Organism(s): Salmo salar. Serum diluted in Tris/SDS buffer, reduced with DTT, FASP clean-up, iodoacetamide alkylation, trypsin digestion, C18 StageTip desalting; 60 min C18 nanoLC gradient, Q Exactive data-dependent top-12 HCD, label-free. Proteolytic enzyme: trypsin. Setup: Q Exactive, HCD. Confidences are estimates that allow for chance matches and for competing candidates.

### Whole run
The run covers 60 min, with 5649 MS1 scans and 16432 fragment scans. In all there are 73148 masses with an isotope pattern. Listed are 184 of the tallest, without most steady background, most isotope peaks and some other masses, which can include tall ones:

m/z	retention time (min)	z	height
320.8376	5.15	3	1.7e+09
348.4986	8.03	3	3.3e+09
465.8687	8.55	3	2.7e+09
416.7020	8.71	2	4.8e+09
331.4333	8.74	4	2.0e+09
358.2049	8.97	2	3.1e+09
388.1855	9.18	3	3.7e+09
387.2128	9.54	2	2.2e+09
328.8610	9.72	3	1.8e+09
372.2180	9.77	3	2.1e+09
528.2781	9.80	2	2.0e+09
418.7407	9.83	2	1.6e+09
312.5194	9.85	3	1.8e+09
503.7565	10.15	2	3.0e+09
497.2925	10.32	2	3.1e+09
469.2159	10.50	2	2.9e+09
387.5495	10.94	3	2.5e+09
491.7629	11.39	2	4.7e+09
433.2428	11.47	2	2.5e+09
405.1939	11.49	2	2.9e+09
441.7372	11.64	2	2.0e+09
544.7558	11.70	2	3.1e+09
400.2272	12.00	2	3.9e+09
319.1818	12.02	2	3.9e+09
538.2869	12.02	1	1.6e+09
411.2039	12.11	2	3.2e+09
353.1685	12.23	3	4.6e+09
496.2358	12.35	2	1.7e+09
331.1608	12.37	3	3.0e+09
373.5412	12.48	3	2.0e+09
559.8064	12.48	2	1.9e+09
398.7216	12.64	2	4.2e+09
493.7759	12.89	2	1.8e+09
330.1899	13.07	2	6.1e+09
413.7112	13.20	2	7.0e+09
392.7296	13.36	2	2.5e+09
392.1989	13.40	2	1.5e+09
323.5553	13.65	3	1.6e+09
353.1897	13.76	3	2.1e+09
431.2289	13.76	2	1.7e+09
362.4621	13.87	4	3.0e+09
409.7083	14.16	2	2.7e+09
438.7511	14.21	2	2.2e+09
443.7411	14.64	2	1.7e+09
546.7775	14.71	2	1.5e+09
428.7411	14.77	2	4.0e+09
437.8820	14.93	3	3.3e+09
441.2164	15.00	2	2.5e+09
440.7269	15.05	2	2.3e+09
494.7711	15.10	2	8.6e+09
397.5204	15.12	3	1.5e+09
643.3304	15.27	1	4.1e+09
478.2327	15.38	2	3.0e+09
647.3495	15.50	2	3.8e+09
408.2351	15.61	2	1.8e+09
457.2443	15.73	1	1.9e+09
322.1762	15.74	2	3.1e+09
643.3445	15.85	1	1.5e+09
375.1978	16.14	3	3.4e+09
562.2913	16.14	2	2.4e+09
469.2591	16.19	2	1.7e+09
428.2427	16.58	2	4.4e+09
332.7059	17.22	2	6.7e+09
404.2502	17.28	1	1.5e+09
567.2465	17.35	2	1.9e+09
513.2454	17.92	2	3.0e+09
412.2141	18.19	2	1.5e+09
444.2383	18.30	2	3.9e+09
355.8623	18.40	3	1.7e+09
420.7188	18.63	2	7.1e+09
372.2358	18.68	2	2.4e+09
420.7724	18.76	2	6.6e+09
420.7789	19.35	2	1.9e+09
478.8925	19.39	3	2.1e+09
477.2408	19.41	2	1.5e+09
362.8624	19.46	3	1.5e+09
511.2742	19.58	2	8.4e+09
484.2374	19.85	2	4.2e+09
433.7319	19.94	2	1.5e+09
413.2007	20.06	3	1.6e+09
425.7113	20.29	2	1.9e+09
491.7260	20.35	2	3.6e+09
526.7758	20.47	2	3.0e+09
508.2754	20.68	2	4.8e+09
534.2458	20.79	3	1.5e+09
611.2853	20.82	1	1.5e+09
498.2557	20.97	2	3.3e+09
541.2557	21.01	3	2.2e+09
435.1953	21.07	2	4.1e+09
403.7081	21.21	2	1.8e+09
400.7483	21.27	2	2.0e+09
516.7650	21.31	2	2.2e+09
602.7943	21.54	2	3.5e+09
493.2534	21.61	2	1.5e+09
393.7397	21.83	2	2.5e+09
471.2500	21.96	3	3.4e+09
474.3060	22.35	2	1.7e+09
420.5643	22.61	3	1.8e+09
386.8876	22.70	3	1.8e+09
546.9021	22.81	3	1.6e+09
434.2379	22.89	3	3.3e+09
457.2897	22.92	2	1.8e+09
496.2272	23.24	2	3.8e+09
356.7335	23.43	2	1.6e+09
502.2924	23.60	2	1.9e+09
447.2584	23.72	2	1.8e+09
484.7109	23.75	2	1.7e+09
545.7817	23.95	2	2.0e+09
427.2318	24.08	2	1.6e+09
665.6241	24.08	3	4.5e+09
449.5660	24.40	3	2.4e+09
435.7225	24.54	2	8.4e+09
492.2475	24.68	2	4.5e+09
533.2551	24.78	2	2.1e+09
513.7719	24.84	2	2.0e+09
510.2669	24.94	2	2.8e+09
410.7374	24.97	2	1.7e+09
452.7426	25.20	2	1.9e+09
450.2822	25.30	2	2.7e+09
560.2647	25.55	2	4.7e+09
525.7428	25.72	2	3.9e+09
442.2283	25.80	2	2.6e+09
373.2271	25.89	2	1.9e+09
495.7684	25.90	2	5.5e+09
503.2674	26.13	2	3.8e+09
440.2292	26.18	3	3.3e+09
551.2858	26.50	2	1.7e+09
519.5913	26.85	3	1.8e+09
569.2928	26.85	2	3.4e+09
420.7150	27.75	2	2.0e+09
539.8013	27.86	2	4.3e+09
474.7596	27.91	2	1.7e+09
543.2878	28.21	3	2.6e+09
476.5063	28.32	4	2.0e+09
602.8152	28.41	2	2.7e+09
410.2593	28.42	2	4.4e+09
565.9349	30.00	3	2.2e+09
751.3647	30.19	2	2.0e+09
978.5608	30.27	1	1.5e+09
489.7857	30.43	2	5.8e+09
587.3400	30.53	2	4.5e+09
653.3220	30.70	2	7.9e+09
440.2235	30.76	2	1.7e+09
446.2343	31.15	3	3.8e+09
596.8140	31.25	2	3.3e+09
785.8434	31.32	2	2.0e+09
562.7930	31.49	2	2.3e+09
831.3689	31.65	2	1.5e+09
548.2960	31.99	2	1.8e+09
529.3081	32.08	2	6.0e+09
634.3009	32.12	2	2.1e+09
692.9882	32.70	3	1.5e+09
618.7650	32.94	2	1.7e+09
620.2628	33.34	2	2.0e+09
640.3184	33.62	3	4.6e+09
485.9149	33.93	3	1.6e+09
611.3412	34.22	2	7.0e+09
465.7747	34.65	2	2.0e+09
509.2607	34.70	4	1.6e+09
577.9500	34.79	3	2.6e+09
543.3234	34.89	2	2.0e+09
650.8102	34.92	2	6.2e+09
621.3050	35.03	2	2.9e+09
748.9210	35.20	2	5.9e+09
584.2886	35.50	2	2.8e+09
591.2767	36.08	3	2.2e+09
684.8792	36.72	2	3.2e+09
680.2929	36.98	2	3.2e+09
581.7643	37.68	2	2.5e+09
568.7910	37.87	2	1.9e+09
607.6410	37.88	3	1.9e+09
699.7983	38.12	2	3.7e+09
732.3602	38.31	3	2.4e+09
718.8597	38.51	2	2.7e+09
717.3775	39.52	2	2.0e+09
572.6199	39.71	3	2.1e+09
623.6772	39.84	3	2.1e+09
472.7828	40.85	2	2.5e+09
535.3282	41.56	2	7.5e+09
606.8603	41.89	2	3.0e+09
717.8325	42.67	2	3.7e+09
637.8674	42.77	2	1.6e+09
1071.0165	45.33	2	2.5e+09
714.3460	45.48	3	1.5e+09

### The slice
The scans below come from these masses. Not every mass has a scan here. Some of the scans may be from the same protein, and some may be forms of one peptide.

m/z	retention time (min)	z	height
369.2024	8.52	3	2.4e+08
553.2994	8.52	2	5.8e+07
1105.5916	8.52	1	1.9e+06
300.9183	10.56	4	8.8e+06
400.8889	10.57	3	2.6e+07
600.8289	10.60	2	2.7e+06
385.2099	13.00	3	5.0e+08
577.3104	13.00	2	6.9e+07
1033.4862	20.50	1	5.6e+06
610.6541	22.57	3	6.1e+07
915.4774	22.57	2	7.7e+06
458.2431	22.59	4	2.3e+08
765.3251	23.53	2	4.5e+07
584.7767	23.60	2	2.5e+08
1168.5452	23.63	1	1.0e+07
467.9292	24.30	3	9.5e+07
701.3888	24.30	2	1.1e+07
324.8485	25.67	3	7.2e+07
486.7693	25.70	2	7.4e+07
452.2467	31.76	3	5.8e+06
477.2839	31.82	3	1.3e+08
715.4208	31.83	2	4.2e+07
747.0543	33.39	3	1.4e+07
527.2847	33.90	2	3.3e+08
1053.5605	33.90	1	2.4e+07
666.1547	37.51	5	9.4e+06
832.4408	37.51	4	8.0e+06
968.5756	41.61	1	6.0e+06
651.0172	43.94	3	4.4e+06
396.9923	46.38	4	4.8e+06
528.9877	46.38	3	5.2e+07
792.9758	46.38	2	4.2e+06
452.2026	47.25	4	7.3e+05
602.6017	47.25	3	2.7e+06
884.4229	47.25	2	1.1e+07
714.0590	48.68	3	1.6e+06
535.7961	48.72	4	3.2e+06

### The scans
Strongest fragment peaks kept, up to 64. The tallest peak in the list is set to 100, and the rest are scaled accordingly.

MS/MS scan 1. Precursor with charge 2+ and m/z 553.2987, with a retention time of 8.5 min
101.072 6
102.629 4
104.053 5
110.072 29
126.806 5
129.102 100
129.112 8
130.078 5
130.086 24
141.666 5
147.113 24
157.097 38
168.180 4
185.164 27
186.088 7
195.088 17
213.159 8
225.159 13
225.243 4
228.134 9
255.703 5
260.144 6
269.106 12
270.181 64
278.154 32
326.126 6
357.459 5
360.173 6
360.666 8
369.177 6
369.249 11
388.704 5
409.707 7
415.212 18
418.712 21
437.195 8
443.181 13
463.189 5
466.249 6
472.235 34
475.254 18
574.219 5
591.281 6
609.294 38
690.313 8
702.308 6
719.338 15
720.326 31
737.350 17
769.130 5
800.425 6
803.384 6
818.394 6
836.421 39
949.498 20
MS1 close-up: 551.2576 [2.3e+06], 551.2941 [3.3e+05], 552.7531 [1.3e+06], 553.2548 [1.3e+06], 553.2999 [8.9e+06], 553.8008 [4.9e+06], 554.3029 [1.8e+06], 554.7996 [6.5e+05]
Best match: GVIVQHGHMK
Confidence: 0.99
Source protein: Alpha-2-macroglobulin (LOC106580921, A0A1S3NRT6)
Fragment assignments: [(101.072, "imm(Q)"), (104.053, "imm(M)"), (110.072, "imm(H)"), (129.102, "a2"), (130.086, "y1-NH3"), (147.113, "y1"), (157.097, "b2"), (185.164, "internal VI-CO"), (195.088, "internal HG"), (213.159, "internal VI"), (228.134, "internal VQ"), (260.144, "y2-H2O"), (269.106, "internal HM"), (270.181, "b3"), (278.154, "y2"), (326.126, "internal GHM"), (360.666, "y6-NH3++"), (369.177, "y6++"), (369.249, "b4"), (415.212, "y3"), (418.712, "y7++"), (463.189, "internal HGHM"), (472.235, "y4"), (475.254, "y8++"), (609.294, "y5"), (720.326, "y6-NH3"), (737.350, "y6"), (836.421, "y7"), (949.498, "y8")]

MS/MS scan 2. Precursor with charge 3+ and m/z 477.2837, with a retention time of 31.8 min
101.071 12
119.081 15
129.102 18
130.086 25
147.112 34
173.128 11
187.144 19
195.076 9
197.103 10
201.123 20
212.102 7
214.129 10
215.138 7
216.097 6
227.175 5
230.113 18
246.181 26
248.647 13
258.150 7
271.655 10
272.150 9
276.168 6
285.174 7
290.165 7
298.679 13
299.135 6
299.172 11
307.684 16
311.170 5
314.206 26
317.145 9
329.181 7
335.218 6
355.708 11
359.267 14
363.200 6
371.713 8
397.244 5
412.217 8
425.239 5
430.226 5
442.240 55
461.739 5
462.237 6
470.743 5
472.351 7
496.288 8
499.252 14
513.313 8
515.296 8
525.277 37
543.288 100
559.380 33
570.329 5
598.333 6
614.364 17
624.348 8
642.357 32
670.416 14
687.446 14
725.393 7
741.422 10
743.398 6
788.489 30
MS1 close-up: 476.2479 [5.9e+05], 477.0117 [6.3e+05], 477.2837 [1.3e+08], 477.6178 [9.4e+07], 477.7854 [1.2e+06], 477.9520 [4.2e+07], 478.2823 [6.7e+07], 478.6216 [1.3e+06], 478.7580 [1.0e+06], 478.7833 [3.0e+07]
Best match: GRIDTVTQSLLVK
Confidence: 0.99
Source protein: Alpha-2-macroglobulin (LOC106580921, A0A1S3NRT6)
Fragment assignments: [(101.071, "imm(Q)"), (129.102, "y1-H2O"), (130.086, "y1-NH3"), (147.112, "y1"), (173.128, "internal TV-CO"), (197.103, "b2-NH3"), (201.123, "internal TV"), (212.102, "internal TQ-H2O"), (214.129, "b2"), (216.097, "internal QS"), (227.175, "internal LL"), (230.113, "internal TQ"), (246.181, "y2"), (272.150, "b5++"), (299.135, "internal TQS-H2O"), (311.170, "internal VTQ-H2O"), (314.206, "internal SLL"), (317.145, "internal TQS"), (329.181, "internal VTQ"), (335.218, "y6-H2O++"), (359.267, "y3"), (363.200, "b7-H2O++"), (430.226, "internal TVTQ"), (442.240, "b4"), (470.743, "b9-H2O++"), (472.351, "y4"), (515.296, "a5"), (525.277, "b5-H2O"), (543.288, "b5"), (559.380, "y5"), (614.364, "a6"), (624.348, "b6-H2O"), (642.357, "b6"), (670.416, "y6-NH3"), (687.446, "y6"), (725.393, "b7-H2O"), (743.398, "b7"), (788.489, "y7")]

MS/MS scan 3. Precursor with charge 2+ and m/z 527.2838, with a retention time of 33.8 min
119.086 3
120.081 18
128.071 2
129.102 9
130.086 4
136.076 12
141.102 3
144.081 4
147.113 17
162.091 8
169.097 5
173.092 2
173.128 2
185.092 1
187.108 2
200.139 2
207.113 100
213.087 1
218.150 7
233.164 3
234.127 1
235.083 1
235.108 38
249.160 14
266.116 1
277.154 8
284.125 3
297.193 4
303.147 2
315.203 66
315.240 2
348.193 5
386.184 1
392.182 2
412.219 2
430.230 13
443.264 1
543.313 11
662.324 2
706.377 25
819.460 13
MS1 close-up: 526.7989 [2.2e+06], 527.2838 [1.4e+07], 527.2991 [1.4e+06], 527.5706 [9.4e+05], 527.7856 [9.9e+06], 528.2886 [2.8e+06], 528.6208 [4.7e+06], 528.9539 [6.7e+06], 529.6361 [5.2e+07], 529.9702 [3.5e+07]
Best match: SFIYIDPAK
Confidence: 0.99
Source protein: Alpha-2-macroglobulin (LOC106580921, A0A1S3NRT6)
Fragment assignments: [(120.081, "imm(F)"), (129.102, "y1-H2O"), (130.086, "y1-NH3"), (136.076, "imm(Y)"), (141.102, "internal PA-CO"), (147.113, "y1"), (169.097, "internal PA"), (185.092, "internal DP-CO"), (200.139, "y2-H2O"), (207.113, "a2"), (213.087, "internal DP"), (218.150, "y2"), (235.108, "b2"), (249.160, "internal IY-CO"), (277.154, "internal IY"), (284.125, "internal DPA"), (297.193, "y3-H2O"), (315.203, "y3"), (348.193, "b3"), (392.182, "internal YID"), (412.219, "y4-H2O"), (430.230, "y4"), (543.313, "y5"), (706.377, "y6"), (819.460, "y7")]

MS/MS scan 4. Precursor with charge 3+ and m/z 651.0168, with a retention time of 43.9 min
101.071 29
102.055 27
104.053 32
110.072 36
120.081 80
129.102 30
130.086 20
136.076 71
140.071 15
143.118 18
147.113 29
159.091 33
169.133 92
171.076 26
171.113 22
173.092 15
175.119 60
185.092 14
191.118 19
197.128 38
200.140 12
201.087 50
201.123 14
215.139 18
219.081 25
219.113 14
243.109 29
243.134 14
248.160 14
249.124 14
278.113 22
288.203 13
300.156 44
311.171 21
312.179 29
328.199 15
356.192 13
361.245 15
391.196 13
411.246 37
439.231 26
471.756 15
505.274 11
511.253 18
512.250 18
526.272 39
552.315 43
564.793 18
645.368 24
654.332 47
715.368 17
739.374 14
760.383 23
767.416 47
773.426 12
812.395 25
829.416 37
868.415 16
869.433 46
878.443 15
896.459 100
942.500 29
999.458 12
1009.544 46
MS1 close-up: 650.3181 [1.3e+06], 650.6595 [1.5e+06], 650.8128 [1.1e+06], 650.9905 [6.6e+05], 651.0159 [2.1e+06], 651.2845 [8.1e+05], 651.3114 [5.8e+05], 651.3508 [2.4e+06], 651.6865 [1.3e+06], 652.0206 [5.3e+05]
Best match: PVNQLYNIIELQDVHR
Confidence: 0.99
Source protein: Alpha-2-macroglobulin (LOC106580921, A0A1S3NRT6)
Fragment assignments: [(101.071, "imm(Q)"), (102.055, "imm(E)"), (110.072, "imm(H)"), (136.076, "imm(Y)"), (169.133, "a2"), (175.119, "y1"), (197.128, "b2"), (215.139, "internal IE-CO"), (243.109, "internal NQ"), (243.134, "internal IE"), (278.113, "internal YN"), (311.171, "b3"), (312.179, "y2"), (356.192, "internal NQL"), (391.196, "internal LYN"), (411.246, "y3"), (439.231, "b4"), (505.274, "y8++"), (526.272, "y4"), (552.315, "b5"), (654.332, "y5"), (767.416, "y6"), (812.395, "b7-NH3"), (829.416, "b7"), (878.443, "y7-H2O"), (896.459, "y7"), (942.500, "b8"), (1009.544, "y8")]

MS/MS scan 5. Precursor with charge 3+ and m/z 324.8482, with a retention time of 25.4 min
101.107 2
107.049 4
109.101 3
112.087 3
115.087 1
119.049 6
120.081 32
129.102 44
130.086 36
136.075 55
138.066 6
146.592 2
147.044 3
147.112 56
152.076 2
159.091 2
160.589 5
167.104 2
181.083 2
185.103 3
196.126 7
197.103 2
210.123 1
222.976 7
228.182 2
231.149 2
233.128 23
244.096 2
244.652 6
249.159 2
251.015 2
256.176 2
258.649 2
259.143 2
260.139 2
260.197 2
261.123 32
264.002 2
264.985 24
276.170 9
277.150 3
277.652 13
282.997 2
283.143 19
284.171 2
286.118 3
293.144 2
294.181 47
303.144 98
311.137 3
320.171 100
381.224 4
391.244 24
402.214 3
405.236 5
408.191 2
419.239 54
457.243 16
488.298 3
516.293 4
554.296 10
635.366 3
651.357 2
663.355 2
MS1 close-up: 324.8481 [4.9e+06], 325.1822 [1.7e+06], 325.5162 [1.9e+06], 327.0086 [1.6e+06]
Best match: YRVPYFK
Confidence: 0.99
Source protein: Alpha-2-macroglobulin (LOC106580921, A0A1S3NRT6)
Fragment assignments: [(101.107, "imm(K)"), (112.087, "imm(R-NH3)"), (120.081, "imm(F)"), (129.102, "y1-H2O"), (130.086, "y1-NH3"), (136.075, "imm(Y)"), (147.112, "y1"), (152.076, "b2-NH3++"), (160.589, "b2++"), (210.123, "b3++"), (228.182, "internal RV-CO"), (233.128, "internal PY-CO"), (256.176, "internal RV"), (258.649, "b4++"), (261.123, "internal PY"), (276.170, "y2-H2O"), (277.652, "y4++"), (283.143, "internal YF-CO"), (294.181, "y2"), (303.144, "b2-NH3"), (311.137, "internal YF"), (320.171, "b2"), (391.244, "a3"), (402.214, "b3-NH3"), (405.236, "y6++"), (408.191, "internal PYF"), (419.239, "b3"), (457.243, "y3"), (488.298, "a4"), (516.293, "b4"), (554.296, "y4")]

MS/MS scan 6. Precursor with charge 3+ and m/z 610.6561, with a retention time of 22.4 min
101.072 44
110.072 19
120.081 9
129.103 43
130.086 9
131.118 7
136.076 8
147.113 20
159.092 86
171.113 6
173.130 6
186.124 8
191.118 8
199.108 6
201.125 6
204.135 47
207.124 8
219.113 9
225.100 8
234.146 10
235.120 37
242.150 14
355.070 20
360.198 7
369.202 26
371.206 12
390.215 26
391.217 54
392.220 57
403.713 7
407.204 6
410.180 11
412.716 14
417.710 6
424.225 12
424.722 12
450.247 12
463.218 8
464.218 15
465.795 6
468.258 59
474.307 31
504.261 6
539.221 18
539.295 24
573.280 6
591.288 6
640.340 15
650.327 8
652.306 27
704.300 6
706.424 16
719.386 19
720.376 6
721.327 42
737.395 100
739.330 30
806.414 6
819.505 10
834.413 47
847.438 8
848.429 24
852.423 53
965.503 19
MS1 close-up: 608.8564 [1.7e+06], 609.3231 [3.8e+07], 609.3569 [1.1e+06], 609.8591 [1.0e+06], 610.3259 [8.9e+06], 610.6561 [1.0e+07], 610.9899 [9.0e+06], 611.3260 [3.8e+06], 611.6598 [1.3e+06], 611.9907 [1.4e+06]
Best match: SGQHELSLIQPTAPHSK
Confidence: 0.99
Source protein: Alpha-2-macroglobulin (LOC106580921, A0A1S3NRT6)
Fragment assignments: [(101.072, "imm(Q)"), (110.072, "imm(H)"), (129.103, "y1-H2O"), (130.086, "y1-NH3"), (147.113, "y1"), (171.113, "internal PT-CO"), (173.130, "internal LS-CO"), (199.108, "internal PT"), (201.125, "internal LS"), (207.124, "internal PH-CO"), (225.100, "internal HS"), (234.146, "y2"), (235.120, "internal PH"), (242.150, "internal IQ"), (360.198, "y7-H2O++"), (369.202, "y7++"), (371.206, "y3"), (407.204, "internal TAPH"), (410.180, "b4"), (417.710, "b8-H2O++"), (424.225, "y8-H2O++"), (424.722, "y8-NH3++"), (450.247, "y4-H2O"), (468.258, "y4"), (504.261, "internal PTAPH"), (539.221, "b5"), (539.295, "y5"), (591.288, "internal PTAPHS"), (640.340, "y6"), (652.306, "b6"), (719.386, "y7-H2O"), (720.376, "y7-NH3"), (721.327, "b7-H2O"), (737.395, "y7"), (834.413, "b8-H2O"), (847.438, "y8-H2O"), (848.429, "y8-NH3"), (852.423, "b8"), (965.503, "b9")]

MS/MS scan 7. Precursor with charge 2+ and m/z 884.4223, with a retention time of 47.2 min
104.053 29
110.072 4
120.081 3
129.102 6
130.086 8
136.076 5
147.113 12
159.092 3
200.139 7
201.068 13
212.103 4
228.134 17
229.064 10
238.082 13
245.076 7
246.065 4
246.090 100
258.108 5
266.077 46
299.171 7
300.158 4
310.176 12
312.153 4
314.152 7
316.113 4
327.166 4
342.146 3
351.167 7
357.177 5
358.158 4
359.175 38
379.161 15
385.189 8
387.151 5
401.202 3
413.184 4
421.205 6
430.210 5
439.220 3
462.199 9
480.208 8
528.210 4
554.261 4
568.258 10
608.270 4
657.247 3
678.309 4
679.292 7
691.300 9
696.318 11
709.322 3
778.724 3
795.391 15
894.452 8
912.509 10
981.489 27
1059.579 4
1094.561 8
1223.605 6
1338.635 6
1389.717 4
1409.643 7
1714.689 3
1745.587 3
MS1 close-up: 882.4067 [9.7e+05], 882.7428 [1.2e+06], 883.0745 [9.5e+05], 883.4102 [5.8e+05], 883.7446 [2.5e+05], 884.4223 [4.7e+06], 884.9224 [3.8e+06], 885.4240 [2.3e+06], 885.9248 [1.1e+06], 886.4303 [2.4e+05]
Best match: MNLADEISVVQEEYK
Confidence: 0.99
Source protein: Alpha-2-macroglobulin (LOC106580921, A0A1S3NRT6)
Fragment assignments: [(104.053, "imm(M)"), (129.102, "y1-H2O"), (130.086, "y1-NH3"), (136.076, "imm(Y)"), (147.113, "y1"), (200.139, "internal NL-CO"), (228.134, "internal NL"), (229.064, "b2-NH3"), (245.076, "internal DE"), (246.090, "b2"), (258.108, "internal QE"), (299.171, "internal NLA"), (310.176, "y2"), (316.113, "internal ADE"), (342.146, "b3-NH3"), (357.177, "internal VQE"), (358.158, "internal DEI"), (359.175, "b3"), (387.151, "internal QEE"), (413.184, "b4-NH3"), (421.205, "y3-H2O"), (430.210, "b4"), (439.220, "y3"), (528.210, "b5-NH3"), (568.258, "y4"), (657.247, "b6-NH3"), (678.309, "y5-H2O"), (679.292, "y5-NH3"), (696.318, "y5"), (795.391, "y6"), (894.452, "y7"), (981.489, "y8"), (1094.561, "y9"), (1223.605, "y10"), (1338.635, "y11")]

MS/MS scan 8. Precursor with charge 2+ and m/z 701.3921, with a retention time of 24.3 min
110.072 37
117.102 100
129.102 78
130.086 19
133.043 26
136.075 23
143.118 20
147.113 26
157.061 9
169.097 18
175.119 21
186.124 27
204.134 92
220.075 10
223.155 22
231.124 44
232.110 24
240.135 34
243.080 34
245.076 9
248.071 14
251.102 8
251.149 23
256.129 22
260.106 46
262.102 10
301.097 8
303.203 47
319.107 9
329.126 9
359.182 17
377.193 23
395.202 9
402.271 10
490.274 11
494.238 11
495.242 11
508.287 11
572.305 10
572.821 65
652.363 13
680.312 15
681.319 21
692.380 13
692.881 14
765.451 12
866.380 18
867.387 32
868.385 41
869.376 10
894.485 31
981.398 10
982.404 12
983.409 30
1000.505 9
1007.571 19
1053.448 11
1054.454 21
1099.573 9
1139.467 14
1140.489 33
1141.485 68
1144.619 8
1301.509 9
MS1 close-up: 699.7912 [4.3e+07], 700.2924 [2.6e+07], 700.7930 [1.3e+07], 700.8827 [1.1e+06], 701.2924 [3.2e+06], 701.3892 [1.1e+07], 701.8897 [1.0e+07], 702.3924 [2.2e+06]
Best match: EKHIELSYVVGK
Confidence: 0.99
Source protein: Alpha-2-macroglobulin (LOC106580921, A0A1S3NRT6)
Fragment assignments: [(110.072, "imm(H)"), (129.102, "y1-H2O"), (130.086, "y1-NH3"), (136.075, "imm(Y)"), (147.113, "y1"), (186.124, "y2-H2O"), (204.134, "y2"), (240.135, "b2-H2O"), (303.203, "y3"), (377.193, "b3-H2O"), (395.202, "b3"), (402.271, "y4"), (490.274, "b4-H2O"), (508.287, "b4"), (572.821, "y10++"), (652.363, "y6"), (692.380, "prec-H2O++"), (692.881, "prec-NH3++"), (765.451, "y7"), (894.485, "y8"), (1000.505, "b8"), (1007.571, "y9"), (1099.573, "b9"), (1144.619, "y10")]

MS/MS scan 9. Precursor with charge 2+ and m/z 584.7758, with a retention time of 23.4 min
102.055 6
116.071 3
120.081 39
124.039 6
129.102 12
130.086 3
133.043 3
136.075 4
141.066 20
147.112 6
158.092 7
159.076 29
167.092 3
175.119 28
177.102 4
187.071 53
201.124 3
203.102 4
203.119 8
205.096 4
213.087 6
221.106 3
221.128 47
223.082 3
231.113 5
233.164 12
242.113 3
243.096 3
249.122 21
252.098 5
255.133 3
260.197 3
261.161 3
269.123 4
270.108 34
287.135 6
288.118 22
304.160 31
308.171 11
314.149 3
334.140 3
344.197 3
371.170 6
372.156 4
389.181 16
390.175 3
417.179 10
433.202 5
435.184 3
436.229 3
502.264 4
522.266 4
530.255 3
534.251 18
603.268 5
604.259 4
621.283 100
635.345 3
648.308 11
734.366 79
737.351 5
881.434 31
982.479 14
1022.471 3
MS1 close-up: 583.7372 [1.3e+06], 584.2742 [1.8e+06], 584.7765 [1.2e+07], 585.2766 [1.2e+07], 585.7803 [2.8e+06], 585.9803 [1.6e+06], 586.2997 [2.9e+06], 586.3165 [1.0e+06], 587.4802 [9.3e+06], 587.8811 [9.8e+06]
Best match: GETFLSTEER
Confidence: 0.99
Source protein: Alpha-2-macroglobulin (LOC106580921, A0A1S3NRT6)
Fragment assignments: [(102.055, "imm(E)"), (120.081, "imm(F)"), (158.092, "y1-NH3"), (159.076, "a2"), (175.119, "y1"), (187.071, "b2"), (201.124, "internal LS"), (221.128, "internal TF-CO"), (231.113, "internal TF-H2O"), (233.164, "internal FL-CO"), (249.122, "internal TF"), (261.161, "internal FL"), (270.108, "b3-H2O"), (287.135, "y2-NH3"), (288.118, "b3"), (304.160, "y2"), (417.179, "b4-H2O"), (433.202, "y3"), (435.184, "b4"), (530.255, "b5-H2O"), (534.251, "y4"), (603.268, "y5-H2O"), (604.259, "y5-NH3"), (621.283, "y5"), (734.366, "y6"), (881.434, "y7"), (982.479, "y8")]

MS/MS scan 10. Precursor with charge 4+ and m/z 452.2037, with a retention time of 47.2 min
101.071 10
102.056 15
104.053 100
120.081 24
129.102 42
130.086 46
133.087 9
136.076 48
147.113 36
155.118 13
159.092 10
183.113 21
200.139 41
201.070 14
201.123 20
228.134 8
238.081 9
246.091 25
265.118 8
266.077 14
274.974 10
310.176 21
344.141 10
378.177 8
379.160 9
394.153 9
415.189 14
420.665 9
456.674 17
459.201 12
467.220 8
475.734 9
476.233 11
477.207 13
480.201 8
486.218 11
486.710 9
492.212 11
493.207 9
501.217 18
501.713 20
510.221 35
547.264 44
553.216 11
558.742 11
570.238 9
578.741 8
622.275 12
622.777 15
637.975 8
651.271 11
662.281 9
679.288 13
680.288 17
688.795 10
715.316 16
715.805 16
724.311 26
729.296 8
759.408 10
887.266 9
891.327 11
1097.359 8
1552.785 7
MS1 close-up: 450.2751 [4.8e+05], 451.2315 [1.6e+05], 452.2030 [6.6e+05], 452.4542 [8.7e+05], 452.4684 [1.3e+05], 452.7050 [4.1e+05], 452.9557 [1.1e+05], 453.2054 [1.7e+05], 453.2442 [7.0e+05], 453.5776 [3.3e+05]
Best match: MNLADEISVVQEEYK with a calcium ion in place of two protons (+37.947 Da); the site is not settled
Confidence: 0.40
Source protein: Alpha-2-macroglobulin (LOC106580921, A0A1S3NRT6), if the peptide is right
Fragment assignments: [(101.071, "imm(Q)"), (102.056, "imm(E)"), (104.053, "imm(M)"), (129.102, "y1-H2O"), (130.086, "y1-NH3"), (136.076, "imm(Y)"), (147.113, "y1"), (183.113, "internal IS-H2O"), (200.139, "internal NL-CO"), (201.123, "internal IS"), (228.134, "internal NL"), (246.091, "b2"), (310.176, "y2"), (501.217, "y8-H2O++"), (501.713, "y8-NH3++"), (510.221, "y8++"), (622.275, "y10-H2O++"), (622.777, "y10-NH3++"), (680.288, "y11-NH3++"), (688.795, "y11++"), (715.316, "y12-H2O++"), (715.805, "y12-NH3++"), (724.311, "y12++")]

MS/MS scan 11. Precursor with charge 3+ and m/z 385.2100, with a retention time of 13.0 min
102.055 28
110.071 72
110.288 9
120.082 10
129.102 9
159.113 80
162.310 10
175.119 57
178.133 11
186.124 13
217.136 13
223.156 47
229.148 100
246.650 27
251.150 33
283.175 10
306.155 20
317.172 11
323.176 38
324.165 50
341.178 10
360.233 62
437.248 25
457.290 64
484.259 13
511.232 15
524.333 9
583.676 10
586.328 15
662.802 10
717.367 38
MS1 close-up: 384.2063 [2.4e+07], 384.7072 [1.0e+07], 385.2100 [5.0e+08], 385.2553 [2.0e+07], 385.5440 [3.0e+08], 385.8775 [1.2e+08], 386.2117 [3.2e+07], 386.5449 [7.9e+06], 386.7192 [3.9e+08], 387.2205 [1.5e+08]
Best match: SVHIMEPGKR
Confidence: 0.99
Source protein: Alpha-2-macroglobulin (LOC106580921, A0A1S3NRT6)
Fragment assignments: [(102.055, "imm(E)"), (110.071, "imm(H)"), (159.113, "a2"), (175.119, "y1"), (186.124, "internal GK"), (223.156, "internal HI-CO"), (229.148, "y4++"), (251.150, "internal HI"), (283.175, "internal PGK"), (306.155, "b3-H2O"), (323.176, "y8+++"), (324.165, "b3"), (360.233, "y3"), (437.248, "b4"), (457.290, "y4"), (484.259, "y8++"), (511.232, "internal HIME"), (586.328, "y5"), (717.367, "y6")]

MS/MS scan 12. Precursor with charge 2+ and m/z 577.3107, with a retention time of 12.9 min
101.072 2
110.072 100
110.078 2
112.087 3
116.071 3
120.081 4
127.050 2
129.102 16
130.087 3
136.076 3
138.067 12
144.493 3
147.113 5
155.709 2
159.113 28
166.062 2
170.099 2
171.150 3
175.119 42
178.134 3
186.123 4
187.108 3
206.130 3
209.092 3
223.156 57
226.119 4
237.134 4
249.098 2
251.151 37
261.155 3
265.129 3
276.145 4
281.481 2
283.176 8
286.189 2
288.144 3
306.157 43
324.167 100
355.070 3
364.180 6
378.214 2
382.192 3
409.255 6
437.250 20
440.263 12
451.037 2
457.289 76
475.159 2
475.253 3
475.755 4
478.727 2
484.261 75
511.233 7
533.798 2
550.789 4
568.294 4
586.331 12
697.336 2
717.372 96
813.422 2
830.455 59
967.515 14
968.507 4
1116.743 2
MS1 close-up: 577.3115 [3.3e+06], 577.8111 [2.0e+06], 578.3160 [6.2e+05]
Same neutral mass as scan 11, at another charge and at about the same time. Recurring here: scan 11's b3, b4, y1, y4, y5, y6 and y8++.
Best match: SVHIMEPGKR
Confidence: 0.99
Source protein: Alpha-2-macroglobulin (LOC106580921, A0A1S3NRT6)
Fragment assignments: [(110.072, "imm(H)"), (112.087, "imm(R-NH3)"), (159.113, "a2"), (175.119, "y1"), (186.123, "internal GK"), (187.108, "b2"), (223.156, "internal HI-CO"), (237.134, "internal VH"), (251.151, "internal HI"), (283.176, "internal PGK"), (286.189, "y2-NH3"), (306.157, "b3-H2O"), (324.167, "b3"), (382.192, "internal HIM"), (409.255, "a4"), (437.250, "b4"), (440.263, "y4-NH3"), (457.289, "y4"), (475.253, "y8-H2O++"), (484.261, "y8++"), (511.233, "internal HIME"), (533.798, "y9++"), (568.294, "b5"), (586.331, "y5"), (697.336, "b6"), (717.372, "y6"), (813.422, "y7-NH3"), (830.455, "y7"), (967.515, "y8")]

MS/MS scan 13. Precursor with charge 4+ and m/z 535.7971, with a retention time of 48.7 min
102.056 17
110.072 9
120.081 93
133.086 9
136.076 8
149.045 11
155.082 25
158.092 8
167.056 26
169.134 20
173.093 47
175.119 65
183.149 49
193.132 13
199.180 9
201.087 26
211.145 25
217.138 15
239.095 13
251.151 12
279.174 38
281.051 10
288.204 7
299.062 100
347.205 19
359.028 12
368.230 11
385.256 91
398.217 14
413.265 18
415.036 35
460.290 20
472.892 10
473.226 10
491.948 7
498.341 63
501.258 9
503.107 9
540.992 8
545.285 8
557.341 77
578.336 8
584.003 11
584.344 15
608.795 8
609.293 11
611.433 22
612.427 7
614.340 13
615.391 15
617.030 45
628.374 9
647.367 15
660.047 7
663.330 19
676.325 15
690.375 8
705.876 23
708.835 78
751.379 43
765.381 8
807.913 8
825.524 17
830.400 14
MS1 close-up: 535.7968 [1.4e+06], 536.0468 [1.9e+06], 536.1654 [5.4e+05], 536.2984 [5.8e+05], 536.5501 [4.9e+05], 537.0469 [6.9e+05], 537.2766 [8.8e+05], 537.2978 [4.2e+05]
Best match: AEVELC[Carbamidomethyl]RPLVPNIIIPIR, carrying a potassium ion in place of a proton (+37.956 Da) at an undetermined site
Confidence: 0.90
Source protein: Alpha-2-macroglobulin (LOC106580921, A0A1S3NRT6)
Fragment assignments: [(102.056, "imm(E)"), (158.092, "y1-NH3"), (173.093, "a2"), (175.119, "y1"), (193.132, "y3++"), (201.087, "b2"), (288.204, "y2"), (368.230, "y3-NH3"), (385.256, "y3"), (498.341, "y4"), (611.433, "y5"), (614.340, "y15+++"), (647.367, "y16+++"), (690.375, "y17+++"), (708.835, "b12++"), (765.381, "b13++")]

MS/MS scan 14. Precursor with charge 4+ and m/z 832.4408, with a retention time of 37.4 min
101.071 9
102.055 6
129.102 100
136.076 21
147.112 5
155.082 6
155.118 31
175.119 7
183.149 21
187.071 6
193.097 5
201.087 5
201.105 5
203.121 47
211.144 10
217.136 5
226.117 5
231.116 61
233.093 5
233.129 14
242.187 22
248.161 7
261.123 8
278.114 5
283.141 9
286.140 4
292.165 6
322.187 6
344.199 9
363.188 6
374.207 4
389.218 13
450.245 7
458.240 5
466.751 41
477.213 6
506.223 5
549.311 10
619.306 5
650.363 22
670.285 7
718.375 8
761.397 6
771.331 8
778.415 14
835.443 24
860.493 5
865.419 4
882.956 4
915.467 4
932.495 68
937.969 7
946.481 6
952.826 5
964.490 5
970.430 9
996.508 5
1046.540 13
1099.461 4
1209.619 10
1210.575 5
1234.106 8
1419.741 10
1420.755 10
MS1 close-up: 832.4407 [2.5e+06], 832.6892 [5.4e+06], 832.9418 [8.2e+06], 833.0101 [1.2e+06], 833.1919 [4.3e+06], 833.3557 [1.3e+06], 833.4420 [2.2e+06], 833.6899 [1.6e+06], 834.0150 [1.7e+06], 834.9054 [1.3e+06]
Best match: VMIKPYKPMTFVQTDKPIYNPGQTVQFR
Confidence: 0.99
Source protein: Alpha-2-macroglobulin (LOC106580921, A0A1S3NRT6)
Fragment assignments: [(101.071, "imm(Q)"), (136.076, "imm(Y)"), (155.082, "internal PG"), (175.119, "y1"), (183.149, "internal PI-CO"), (203.121, "a2"), (211.144, "internal PI"), (231.116, "b2"), (233.129, "internal PY-CO"), (242.187, "internal IK"), (261.123, "internal PY"), (283.141, "internal PGQ"), (292.165, "internal YK"), (322.187, "y2"), (344.199, "b3"), (374.207, "internal PIY"), (389.218, "internal KPY"), (450.245, "y3"), (458.240, "y8-NH3++"), (466.751, "y8++"), (477.213, "internal PMTF"), (549.311, "y4"), (650.363, "y5"), (761.397, "y6-NH3"), (778.415, "y6"), (835.443, "y7"), (915.467, "y8-NH3"), (932.495, "y8"), (937.969, "y16-NH3++"), (946.481, "y16++"), (1046.540, "y9"), (1419.741, "y12"), (1420.755, "y12 isotope")]
Further peaks fit a co-eluting peptide: GYGEVLTTC[Carbamidomethyl]C[Carbamidomethyl]GEAEAQTC[Carbamidomethyl]FDTK (3+), giving y1 147.112, y2 248.161, b3 278.114, y3 363.188, b5 506.223, b6 619.306, y5 670.285, y6 771.331, y8 970.430

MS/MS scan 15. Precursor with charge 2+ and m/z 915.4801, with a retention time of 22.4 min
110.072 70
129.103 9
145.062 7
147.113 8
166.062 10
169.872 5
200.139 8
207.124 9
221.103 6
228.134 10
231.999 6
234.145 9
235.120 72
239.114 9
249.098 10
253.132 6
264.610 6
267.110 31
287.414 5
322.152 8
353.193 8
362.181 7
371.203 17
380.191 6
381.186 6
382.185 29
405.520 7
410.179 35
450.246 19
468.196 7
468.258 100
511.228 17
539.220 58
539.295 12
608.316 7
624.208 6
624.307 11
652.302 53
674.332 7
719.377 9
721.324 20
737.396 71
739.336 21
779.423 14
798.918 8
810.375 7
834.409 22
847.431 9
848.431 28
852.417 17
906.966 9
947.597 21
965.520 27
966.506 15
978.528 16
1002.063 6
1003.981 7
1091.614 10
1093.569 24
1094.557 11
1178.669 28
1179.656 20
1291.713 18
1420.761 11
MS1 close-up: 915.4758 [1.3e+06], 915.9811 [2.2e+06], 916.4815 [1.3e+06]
The same neutral mass as scan 6, in a different charge state and at about the same time. The peaks in common include scan 6's b8, b9, y1, y2, y3, y4, y5 and y7.
Best match: SGQHELSLIQPTAPHSK
Confidence: 0.99
Source protein: Alpha-2-macroglobulin (LOC106580921, A0A1S3NRT6)
Fragment assignments: [(110.072, "imm(H)"), (129.103, "y1-H2O"), (145.062, "b2"), (147.113, "y1"), (207.124, "internal PH-CO"), (234.145, "y2"), (235.120, "internal PH"), (239.114, "internal HE-CO"), (249.098, "internal HE-H2O"), (267.110, "internal HE"), (322.152, "internal PHS"), (353.193, "y3-H2O"), (362.181, "internal HEL-H2O"), (371.203, "y3"), (380.191, "internal HEL"), (382.185, "a4"), (410.179, "b4"), (450.246, "y4-H2O"), (468.258, "y4"), (511.228, "a5"), (539.220, "b5"), (539.295, "y5"), (624.307, "a6"), (652.302, "b6"), (719.377, "y7-H2O"), (721.324, "b7-H2O"), (737.396, "y7"), (739.336, "b7"), (779.423, "y14++"), (798.918, "b15++"), (834.409, "b8-H2O"), (847.431, "y8-H2O"), (848.431, "y8-NH3"), (852.417, "b8"), (906.966, "prec-NH3++"), (965.520, "b9"), (978.528, "y9"), (1091.614, "y10"), (1093.569, "b10"), (1178.669, "y11"), (1291.713, "y12"), (1420.761, "y13")]

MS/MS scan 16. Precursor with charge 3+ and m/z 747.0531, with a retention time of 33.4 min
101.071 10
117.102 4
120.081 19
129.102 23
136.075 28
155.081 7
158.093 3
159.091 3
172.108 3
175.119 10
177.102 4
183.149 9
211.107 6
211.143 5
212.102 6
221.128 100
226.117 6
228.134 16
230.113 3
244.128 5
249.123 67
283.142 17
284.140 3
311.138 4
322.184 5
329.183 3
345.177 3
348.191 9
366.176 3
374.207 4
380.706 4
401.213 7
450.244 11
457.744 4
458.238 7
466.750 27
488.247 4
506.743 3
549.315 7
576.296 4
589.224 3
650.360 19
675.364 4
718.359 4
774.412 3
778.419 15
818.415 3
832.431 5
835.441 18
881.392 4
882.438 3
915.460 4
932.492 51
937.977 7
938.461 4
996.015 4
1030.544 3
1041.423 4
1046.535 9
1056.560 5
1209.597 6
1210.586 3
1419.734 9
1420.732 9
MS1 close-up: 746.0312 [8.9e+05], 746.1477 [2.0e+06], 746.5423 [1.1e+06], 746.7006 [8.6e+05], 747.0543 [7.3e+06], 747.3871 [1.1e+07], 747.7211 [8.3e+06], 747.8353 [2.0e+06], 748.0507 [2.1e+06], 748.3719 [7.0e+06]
Relative to scan 14, this peptide measures about 1087.60 Da lighter. The peaks in common include that scan's y4, y5, y6, y7, y8, y8++, y9 and y12.
Best match: TFVQTDKPIYNPGQTVQFR
Confidence: 0.99
Source protein: Alpha-2-macroglobulin (LOC106580921, A0A1S3NRT6)
Fragment assignments: [(101.071, "imm(Q)"), (120.081, "imm(F)"), (136.075, "imm(Y)"), (155.081, "internal PG"), (158.093, "y1-NH3"), (175.119, "y1"), (183.149, "internal PI-CO"), (211.143, "internal PI"), (212.102, "internal NP"), (221.128, "a2"), (228.134, "internal VQ"), (230.113, "internal QT"), (244.128, "internal DK"), (249.123, "b2"), (283.142, "internal PGQ"), (322.184, "y2"), (329.183, "internal VQT"), (345.177, "internal TDK"), (348.191, "b3"), (374.207, "internal PIY"), (380.706, "y6-H2O++"), (450.244, "y3"), (457.744, "y8-H2O++"), (458.238, "b4-H2O"), (466.750, "y8++"), (488.247, "internal PIYN"), (549.315, "y4"), (650.360, "y5"), (774.412, "y13++"), (778.419, "y6"), (818.415, "y7-NH3"), (835.441, "y7"), (915.460, "y8-NH3"), (932.492, "y8"), (937.977, "y16-NH3++"), (996.015, "y17++"), (1046.535, "y9"), (1209.597, "y10"), (1419.734, "y12"), (1420.732, "y12 isotope")]

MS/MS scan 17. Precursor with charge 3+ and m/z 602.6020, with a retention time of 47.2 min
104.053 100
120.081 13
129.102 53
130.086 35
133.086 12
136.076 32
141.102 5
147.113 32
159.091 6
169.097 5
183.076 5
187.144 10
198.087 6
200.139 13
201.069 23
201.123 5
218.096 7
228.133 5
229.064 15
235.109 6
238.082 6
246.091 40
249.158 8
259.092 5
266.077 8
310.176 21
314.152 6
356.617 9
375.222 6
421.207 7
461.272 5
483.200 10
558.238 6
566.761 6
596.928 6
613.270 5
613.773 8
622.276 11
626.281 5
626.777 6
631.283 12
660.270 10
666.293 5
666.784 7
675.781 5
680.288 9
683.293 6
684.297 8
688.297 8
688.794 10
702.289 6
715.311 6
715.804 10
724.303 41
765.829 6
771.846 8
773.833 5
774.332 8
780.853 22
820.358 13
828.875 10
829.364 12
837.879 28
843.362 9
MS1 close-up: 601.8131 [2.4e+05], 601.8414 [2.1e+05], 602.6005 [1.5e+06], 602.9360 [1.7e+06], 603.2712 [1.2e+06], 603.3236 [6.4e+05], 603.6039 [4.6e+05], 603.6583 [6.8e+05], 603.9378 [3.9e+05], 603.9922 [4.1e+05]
Best match: unassigned

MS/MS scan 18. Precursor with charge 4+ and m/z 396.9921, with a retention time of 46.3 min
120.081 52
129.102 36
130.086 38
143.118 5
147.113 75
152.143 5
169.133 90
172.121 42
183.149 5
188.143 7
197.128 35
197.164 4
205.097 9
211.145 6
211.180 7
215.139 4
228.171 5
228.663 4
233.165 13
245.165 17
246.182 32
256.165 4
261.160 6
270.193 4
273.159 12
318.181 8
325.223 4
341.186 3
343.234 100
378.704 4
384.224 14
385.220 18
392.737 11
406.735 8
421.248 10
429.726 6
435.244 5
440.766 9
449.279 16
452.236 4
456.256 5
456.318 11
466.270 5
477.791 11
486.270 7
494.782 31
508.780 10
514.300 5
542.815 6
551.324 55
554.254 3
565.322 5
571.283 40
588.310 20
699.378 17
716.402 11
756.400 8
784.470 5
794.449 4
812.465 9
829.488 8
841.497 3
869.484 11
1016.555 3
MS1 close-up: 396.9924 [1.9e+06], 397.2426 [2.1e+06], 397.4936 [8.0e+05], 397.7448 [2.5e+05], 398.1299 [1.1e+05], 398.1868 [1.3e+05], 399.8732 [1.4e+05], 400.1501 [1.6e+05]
Best match: RLDADKIFGLLPVK
Confidence: 0.98
Source protein: Alpha-2-macroglobulin (LOC106580921, A0A1S3NRT6)
Fragment assignments: [(120.081, "imm(F)"), (129.102, "y1-H2O"), (130.086, "y1-NH3"), (147.113, "y1"), (169.133, "internal PV-CO"), (172.121, "y3++"), (183.149, "internal LP-CO"), (197.128, "internal PV"), (205.097, "internal FG"), (211.145, "internal LP"), (228.171, "y2-H2O"), (228.663, "y4++"), (233.165, "internal IF-CO"), (246.182, "y2"), (261.160, "internal IF"), (270.193, "b2"), (318.181, "internal IFG"), (325.223, "y3-H2O"), (341.186, "b6-H2O++"), (343.234, "y3"), (385.220, "b3"), (392.737, "prec-NH3++++"), (406.735, "b7++"), (456.256, "b4"), (456.318, "y4"), (508.780, "b9++"), (554.254, "b5-NH3"), (565.322, "b10++"), (571.283, "b5"), (699.378, "b6"), (784.470, "a7"), (794.449, "b7-H2O"), (812.465, "b7"), (1016.555, "b9")]

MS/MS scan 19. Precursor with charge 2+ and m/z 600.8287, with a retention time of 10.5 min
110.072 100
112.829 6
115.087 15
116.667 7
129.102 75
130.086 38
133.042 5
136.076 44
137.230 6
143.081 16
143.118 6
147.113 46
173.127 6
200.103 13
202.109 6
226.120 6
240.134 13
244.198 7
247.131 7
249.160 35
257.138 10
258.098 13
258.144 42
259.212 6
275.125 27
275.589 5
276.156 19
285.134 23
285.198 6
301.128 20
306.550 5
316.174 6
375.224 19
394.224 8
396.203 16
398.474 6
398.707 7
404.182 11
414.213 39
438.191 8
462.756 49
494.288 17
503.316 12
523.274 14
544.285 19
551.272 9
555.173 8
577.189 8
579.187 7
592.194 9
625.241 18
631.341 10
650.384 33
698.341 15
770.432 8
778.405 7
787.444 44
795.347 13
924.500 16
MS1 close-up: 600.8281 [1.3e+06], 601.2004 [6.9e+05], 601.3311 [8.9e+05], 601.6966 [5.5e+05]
Best match: IYHHFKVEK
Confidence: 0.99
Source protein: Alpha-2-macroglobulin (LOC106580921, A0A1S3NRT6)
Fragment assignments: [(110.072, "imm(H)"), (129.102, "y1-H2O"), (130.086, "y1-NH3"), (136.076, "imm(Y)"), (147.113, "y1"), (247.131, "internal HH-CO"), (249.160, "a2"), (257.138, "internal HF-CO"), (258.144, "y2-H2O"), (275.125, "internal HH"), (276.156, "y2"), (285.134, "internal HF"), (301.128, "internal YH"), (375.224, "y3"), (394.224, "y6++"), (396.203, "b3-H2O"), (414.213, "b3"), (438.191, "internal YHH"), (462.756, "y7++"), (503.316, "y4"), (523.274, "a4"), (544.285, "y8++"), (551.272, "b4"), (650.384, "y5"), (698.341, "b5"), (787.444, "y6"), (924.500, "y7")]

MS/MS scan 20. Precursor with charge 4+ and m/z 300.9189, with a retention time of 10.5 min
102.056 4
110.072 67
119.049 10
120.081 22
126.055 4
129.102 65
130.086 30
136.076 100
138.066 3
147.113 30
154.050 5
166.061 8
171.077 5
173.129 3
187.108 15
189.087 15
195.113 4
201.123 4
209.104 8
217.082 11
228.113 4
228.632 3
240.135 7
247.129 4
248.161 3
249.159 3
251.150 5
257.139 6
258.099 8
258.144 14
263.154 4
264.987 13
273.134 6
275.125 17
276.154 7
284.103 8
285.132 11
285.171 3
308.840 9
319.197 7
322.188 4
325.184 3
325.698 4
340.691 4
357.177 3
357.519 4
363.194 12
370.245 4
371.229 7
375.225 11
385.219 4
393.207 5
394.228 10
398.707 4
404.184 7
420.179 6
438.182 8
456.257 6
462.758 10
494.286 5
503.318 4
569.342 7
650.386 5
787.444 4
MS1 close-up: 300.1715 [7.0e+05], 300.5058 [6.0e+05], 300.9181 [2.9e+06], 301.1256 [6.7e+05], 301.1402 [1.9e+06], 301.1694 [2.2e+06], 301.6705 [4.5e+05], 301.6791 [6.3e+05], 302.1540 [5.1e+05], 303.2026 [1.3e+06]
Same neutral mass as scan 19, in a different charge state and at about the same time. Recurring here: that scan's y1, y2, y3, y4, y5, y6, y6++ and y7++.
Best match: IYHHFKVEK
Confidence: 0.99
Source protein: Alpha-2-macroglobulin (LOC106580921, A0A1S3NRT6)
Fragment assignments: [(102.056, "imm(E)"), (110.072, "imm(H)"), (120.081, "imm(F)"), (129.102, "y1-H2O"), (130.086, "y1-NH3"), (136.076, "imm(Y)"), (147.113, "y1"), (247.129, "internal HH-CO"), (249.159, "a2"), (257.139, "internal HF-CO"), (258.144, "y2-H2O"), (263.154, "y6+++"), (275.125, "internal HH"), (276.154, "y2"), (285.132, "internal HF"), (308.840, "y7+++"), (325.698, "y5++"), (363.194, "y8+++"), (375.225, "y3"), (385.219, "y6-H2O++"), (394.228, "y6++"), (462.758, "y7++"), (503.318, "y4"), (650.386, "y5"), (787.444, "y6")]

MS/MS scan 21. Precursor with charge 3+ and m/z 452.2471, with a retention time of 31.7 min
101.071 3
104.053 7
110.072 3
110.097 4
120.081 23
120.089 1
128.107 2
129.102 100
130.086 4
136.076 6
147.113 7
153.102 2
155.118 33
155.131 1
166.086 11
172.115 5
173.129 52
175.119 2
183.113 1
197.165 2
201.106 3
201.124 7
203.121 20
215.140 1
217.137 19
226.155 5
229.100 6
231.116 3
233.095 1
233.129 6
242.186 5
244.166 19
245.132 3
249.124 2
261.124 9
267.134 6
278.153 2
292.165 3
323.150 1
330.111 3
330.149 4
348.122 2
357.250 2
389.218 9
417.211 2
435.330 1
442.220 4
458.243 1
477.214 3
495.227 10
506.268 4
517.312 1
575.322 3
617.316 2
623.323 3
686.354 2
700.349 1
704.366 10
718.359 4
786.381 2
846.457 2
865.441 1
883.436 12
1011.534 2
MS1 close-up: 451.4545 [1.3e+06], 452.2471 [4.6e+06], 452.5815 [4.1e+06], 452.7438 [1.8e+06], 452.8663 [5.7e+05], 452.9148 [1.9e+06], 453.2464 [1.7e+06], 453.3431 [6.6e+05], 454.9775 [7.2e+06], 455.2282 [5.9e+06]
Best match: VMIKPYKPMTF
Confidence: 0.99
Source protein: Alpha-2-macroglobulin (LOC106580921, A0A1S3NRT6)
Fragment assignments: [(104.053, "imm(M)"), (120.081, "imm(F)"), (136.076, "imm(Y)"), (166.086, "y1"), (203.121, "a2"), (231.116, "b2"), (249.124, "y2-H2O"), (267.134, "y2"), (330.149, "internal PMT"), (389.218, "internal KPY"), (442.220, "y7++"), (458.243, "internal KPMT"), (477.214, "y4-H2O"), (495.227, "y4"), (506.268, "y8++"), (517.312, "internal KPYK"), (623.323, "y5"), (718.359, "internal PYKPMT"), (786.381, "y6"), (883.436, "y7"), (1011.534, "y8")]

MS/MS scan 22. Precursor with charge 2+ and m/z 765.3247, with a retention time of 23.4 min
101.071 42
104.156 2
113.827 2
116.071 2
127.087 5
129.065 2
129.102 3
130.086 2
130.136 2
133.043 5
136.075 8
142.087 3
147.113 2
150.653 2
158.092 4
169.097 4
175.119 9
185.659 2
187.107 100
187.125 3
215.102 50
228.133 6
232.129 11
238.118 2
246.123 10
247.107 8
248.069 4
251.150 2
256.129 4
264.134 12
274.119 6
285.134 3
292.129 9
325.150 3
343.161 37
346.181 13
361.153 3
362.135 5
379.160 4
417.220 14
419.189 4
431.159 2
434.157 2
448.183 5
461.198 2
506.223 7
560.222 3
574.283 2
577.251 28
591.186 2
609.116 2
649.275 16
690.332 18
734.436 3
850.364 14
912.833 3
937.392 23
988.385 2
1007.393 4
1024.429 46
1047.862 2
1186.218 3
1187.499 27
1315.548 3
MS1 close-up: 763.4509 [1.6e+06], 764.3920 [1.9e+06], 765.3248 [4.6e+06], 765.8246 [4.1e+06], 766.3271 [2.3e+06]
Best match: DVQYSSC[Carbamidomethyl]LC[Carbamidomethyl]ANGR
Confidence: 0.99
Source protein: Alpha-2-macroglobulin (LOC106580921, A0A1S3NRT6)
Fragment assignments: [(101.071, "imm(Q)"), (133.043, "imm(C(cam))"), (136.075, "imm(Y)"), (158.092, "y1-NH3"), (175.119, "y1"), (187.107, "a2"), (215.102, "b2"), (228.133, "internal VQ"), (248.069, "internal SC[Carbamidomethyl]"), (264.134, "internal QY-CO"), (274.119, "internal C[Carbamidomethyl]L"), (292.129, "internal QY"), (325.150, "b3-H2O"), (343.161, "b3"), (346.181, "y3"), (361.153, "internal SC[Carbamidomethyl]L"), (379.160, "internal QYS"), (417.220, "y4"), (448.183, "internal SSC[Carbamidomethyl]L"), (506.223, "b4"), (560.222, "y5-NH3"), (577.251, "y5"), (649.275, "y11-H2O++"), (690.332, "y6"), (850.364, "y7"), (937.392, "y8"), (1007.393, "y9-NH3"), (1024.429, "y9"), (1187.499, "y10"), (1315.548, "y11")]

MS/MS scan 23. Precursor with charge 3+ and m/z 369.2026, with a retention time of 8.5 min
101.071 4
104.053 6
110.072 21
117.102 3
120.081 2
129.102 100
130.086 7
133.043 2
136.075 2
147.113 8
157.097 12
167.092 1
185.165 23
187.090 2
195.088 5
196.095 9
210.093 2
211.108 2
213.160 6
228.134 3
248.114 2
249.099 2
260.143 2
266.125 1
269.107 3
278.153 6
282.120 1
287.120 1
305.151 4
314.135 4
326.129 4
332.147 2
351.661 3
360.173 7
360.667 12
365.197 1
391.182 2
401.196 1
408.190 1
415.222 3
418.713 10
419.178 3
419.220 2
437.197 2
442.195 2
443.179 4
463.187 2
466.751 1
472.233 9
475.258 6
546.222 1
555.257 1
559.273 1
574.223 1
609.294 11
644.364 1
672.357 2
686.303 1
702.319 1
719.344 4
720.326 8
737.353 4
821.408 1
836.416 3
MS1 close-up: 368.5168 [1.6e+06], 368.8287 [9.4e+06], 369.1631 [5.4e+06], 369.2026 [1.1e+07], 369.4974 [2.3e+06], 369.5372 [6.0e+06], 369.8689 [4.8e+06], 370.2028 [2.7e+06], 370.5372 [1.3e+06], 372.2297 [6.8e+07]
Same neutral mass as scan 1, in a different charge state and at about the same time. Shared peaks include scan 1's y1, y2, y4, y5, y6, y7, y7++ and y8++.
Best match: GVIVQHGHMK
Confidence: 0.99
Source protein: Alpha-2-macroglobulin (LOC106580921, A0A1S3NRT6)
Fragment assignments: [(101.071, "imm(Q)"), (104.053, "imm(M)"), (110.072, "imm(H)"), (129.102, "a2"), (130.086, "y1-NH3"), (147.113, "y1"), (157.097, "b2"), (167.092, "internal HG-CO"), (185.165, "internal VI-CO"), (195.088, "internal HG"), (213.160, "internal VI"), (228.134, "internal VQ"), (260.143, "y2-H2O"), (266.125, "internal QH"), (269.107, "internal HM"), (278.153, "y2"), (305.151, "y5++"), (326.129, "internal GHM"), (332.147, "internal HGH"), (360.667, "y6-NH3++"), (418.713, "y7++"), (463.187, "internal HGHM"), (472.233, "y4"), (475.258, "y8++"), (609.294, "y5"), (720.326, "y6-NH3"), (737.353, "y6"), (836.416, "y7")]
Further peaks fit a co-eluting peptide: HSGHMFC[Carbamidomethyl]TK (3+), giving b3 282.120, y3 408.190, b4 419.178, y4 555.257, y5 686.303

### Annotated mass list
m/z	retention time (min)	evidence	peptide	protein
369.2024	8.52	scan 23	GVIVQHGHMK	Alpha-2-macroglobulin (A0A1S3NRT6)
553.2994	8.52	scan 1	GVIVQHGHMK	Alpha-2-macroglobulin (A0A1S3NRT6)
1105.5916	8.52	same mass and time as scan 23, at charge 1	GVIVQHGHMK	Alpha-2-macroglobulin (A0A1S3NRT6)
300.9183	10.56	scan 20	IYHHFKVEK	Alpha-2-macroglobulin (A0A1S3NRT6)
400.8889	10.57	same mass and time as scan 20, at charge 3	IYHHFKVEK	Alpha-2-macroglobulin (A0A1S3NRT6)
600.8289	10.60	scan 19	IYHHFKVEK	Alpha-2-macroglobulin (A0A1S3NRT6)
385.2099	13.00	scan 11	SVHIMEPGKR	Alpha-2-macroglobulin (A0A1S3NRT6)
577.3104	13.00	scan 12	SVHIMEPGKR	Alpha-2-macroglobulin (A0A1S3NRT6)
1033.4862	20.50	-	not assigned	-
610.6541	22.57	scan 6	SGQHELSLIQPTAPHSK	Alpha-2-macroglobulin (A0A1S3NRT6)
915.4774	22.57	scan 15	SGQHELSLIQPTAPHSK	Alpha-2-macroglobulin (A0A1S3NRT6)
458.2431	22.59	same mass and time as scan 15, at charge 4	SGQHELSLIQPTAPHSK	Alpha-2-macroglobulin (A0A1S3NRT6)
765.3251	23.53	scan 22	DVQYSSC[Carbamidomethyl]LC[Carbamidomethyl]ANGR	Alpha-2-macroglobulin (A0A1S3NRT6)
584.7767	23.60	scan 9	GETFLSTEER	Alpha-2-macroglobulin (A0A1S3NRT6)
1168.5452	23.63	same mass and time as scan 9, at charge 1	GETFLSTEER	Alpha-2-macroglobulin (A0A1S3NRT6)
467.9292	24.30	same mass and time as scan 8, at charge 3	EKHIELSYVVGK	Alpha-2-macroglobulin (A0A1S3NRT6)
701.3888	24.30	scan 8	EKHIELSYVVGK	Alpha-2-macroglobulin (A0A1S3NRT6)
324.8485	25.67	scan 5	YRVPYFK	Alpha-2-macroglobulin (A0A1S3NRT6)
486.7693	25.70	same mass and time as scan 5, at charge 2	YRVPYFK	Alpha-2-macroglobulin (A0A1S3NRT6)
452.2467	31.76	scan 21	VMIKPYKPMTF	Alpha-2-macroglobulin (A0A1S3NRT6)
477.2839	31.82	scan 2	GRIDTVTQSLLVK	Alpha-2-macroglobulin (A0A1S3NRT6)
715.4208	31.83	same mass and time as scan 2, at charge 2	GRIDTVTQSLLVK	Alpha-2-macroglobulin (A0A1S3NRT6)
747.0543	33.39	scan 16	TFVQTDKPIYNPGQTVQFR	Alpha-2-macroglobulin (A0A1S3NRT6)
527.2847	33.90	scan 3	SFIYIDPAK	Alpha-2-macroglobulin (A0A1S3NRT6)
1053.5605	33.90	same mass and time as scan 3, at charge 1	SFIYIDPAK	Alpha-2-macroglobulin (A0A1S3NRT6)
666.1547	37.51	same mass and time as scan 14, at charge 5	VMIKPYKPMTFVQTDKPIYNPGQTVQFR	Alpha-2-macroglobulin (A0A1S3NRT6)
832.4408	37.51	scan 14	VMIKPYKPMTFVQTDKPIYNPGQTVQFR	Alpha-2-macroglobulin (A0A1S3NRT6)
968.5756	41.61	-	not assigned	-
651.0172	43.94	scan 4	PVNQLYNIIELQDVHR	Alpha-2-macroglobulin (A0A1S3NRT6)
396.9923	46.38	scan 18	RLDADKIFGLLPVK	Alpha-2-macroglobulin (A0A1S3NRT6)
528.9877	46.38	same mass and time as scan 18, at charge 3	RLDADKIFGLLPVK	Alpha-2-macroglobulin (A0A1S3NRT6)
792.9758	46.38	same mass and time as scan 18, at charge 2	RLDADKIFGLLPVK	Alpha-2-macroglobulin (A0A1S3NRT6)
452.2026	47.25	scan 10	MNLADEISVVQEEYK and a calcium ion in place of two protons (+37.947 Da), position not fixed by the fragments (only a guess)	Alpha-2-macroglobulin (A0A1S3NRT6), if the peptide is right
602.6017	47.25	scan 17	not assigned	-
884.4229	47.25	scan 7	MNLADEISVVQEEYK	Alpha-2-macroglobulin (A0A1S3NRT6)
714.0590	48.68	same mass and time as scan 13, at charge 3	AEVELC[Carbamidomethyl]RPLVPNIIIPIR plus a potassium ion in place of a proton (+37.956 Da), site not determined	Alpha-2-macroglobulin (A0A1S3NRT6)
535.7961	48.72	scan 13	AEVELC[Carbamidomethyl]RPLVPNIIIPIR plus a potassium ion in place of a proton (+37.956 Da), site not determined	Alpha-2-macroglobulin (A0A1S3NRT6)

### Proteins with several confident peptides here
- Scans 1, 2, 3, 4, 5, 6, 7, 8, 9, 11, 12, 13, 14, 15, 16, 18, 19, 20, 21, 22 and 23: 17 peptides of Alpha-2-macroglobulin (LOC106580921, A0A1S3NRT6). These scans cover residues 107-116, 118-145, 155-170, 212-220, 230-244, 261-278, 347-358, 446-469, 517-526, 619-641, 856-868, 909-921 and 1065-1073 of its 1461 residues. Scan 10 may belong here too.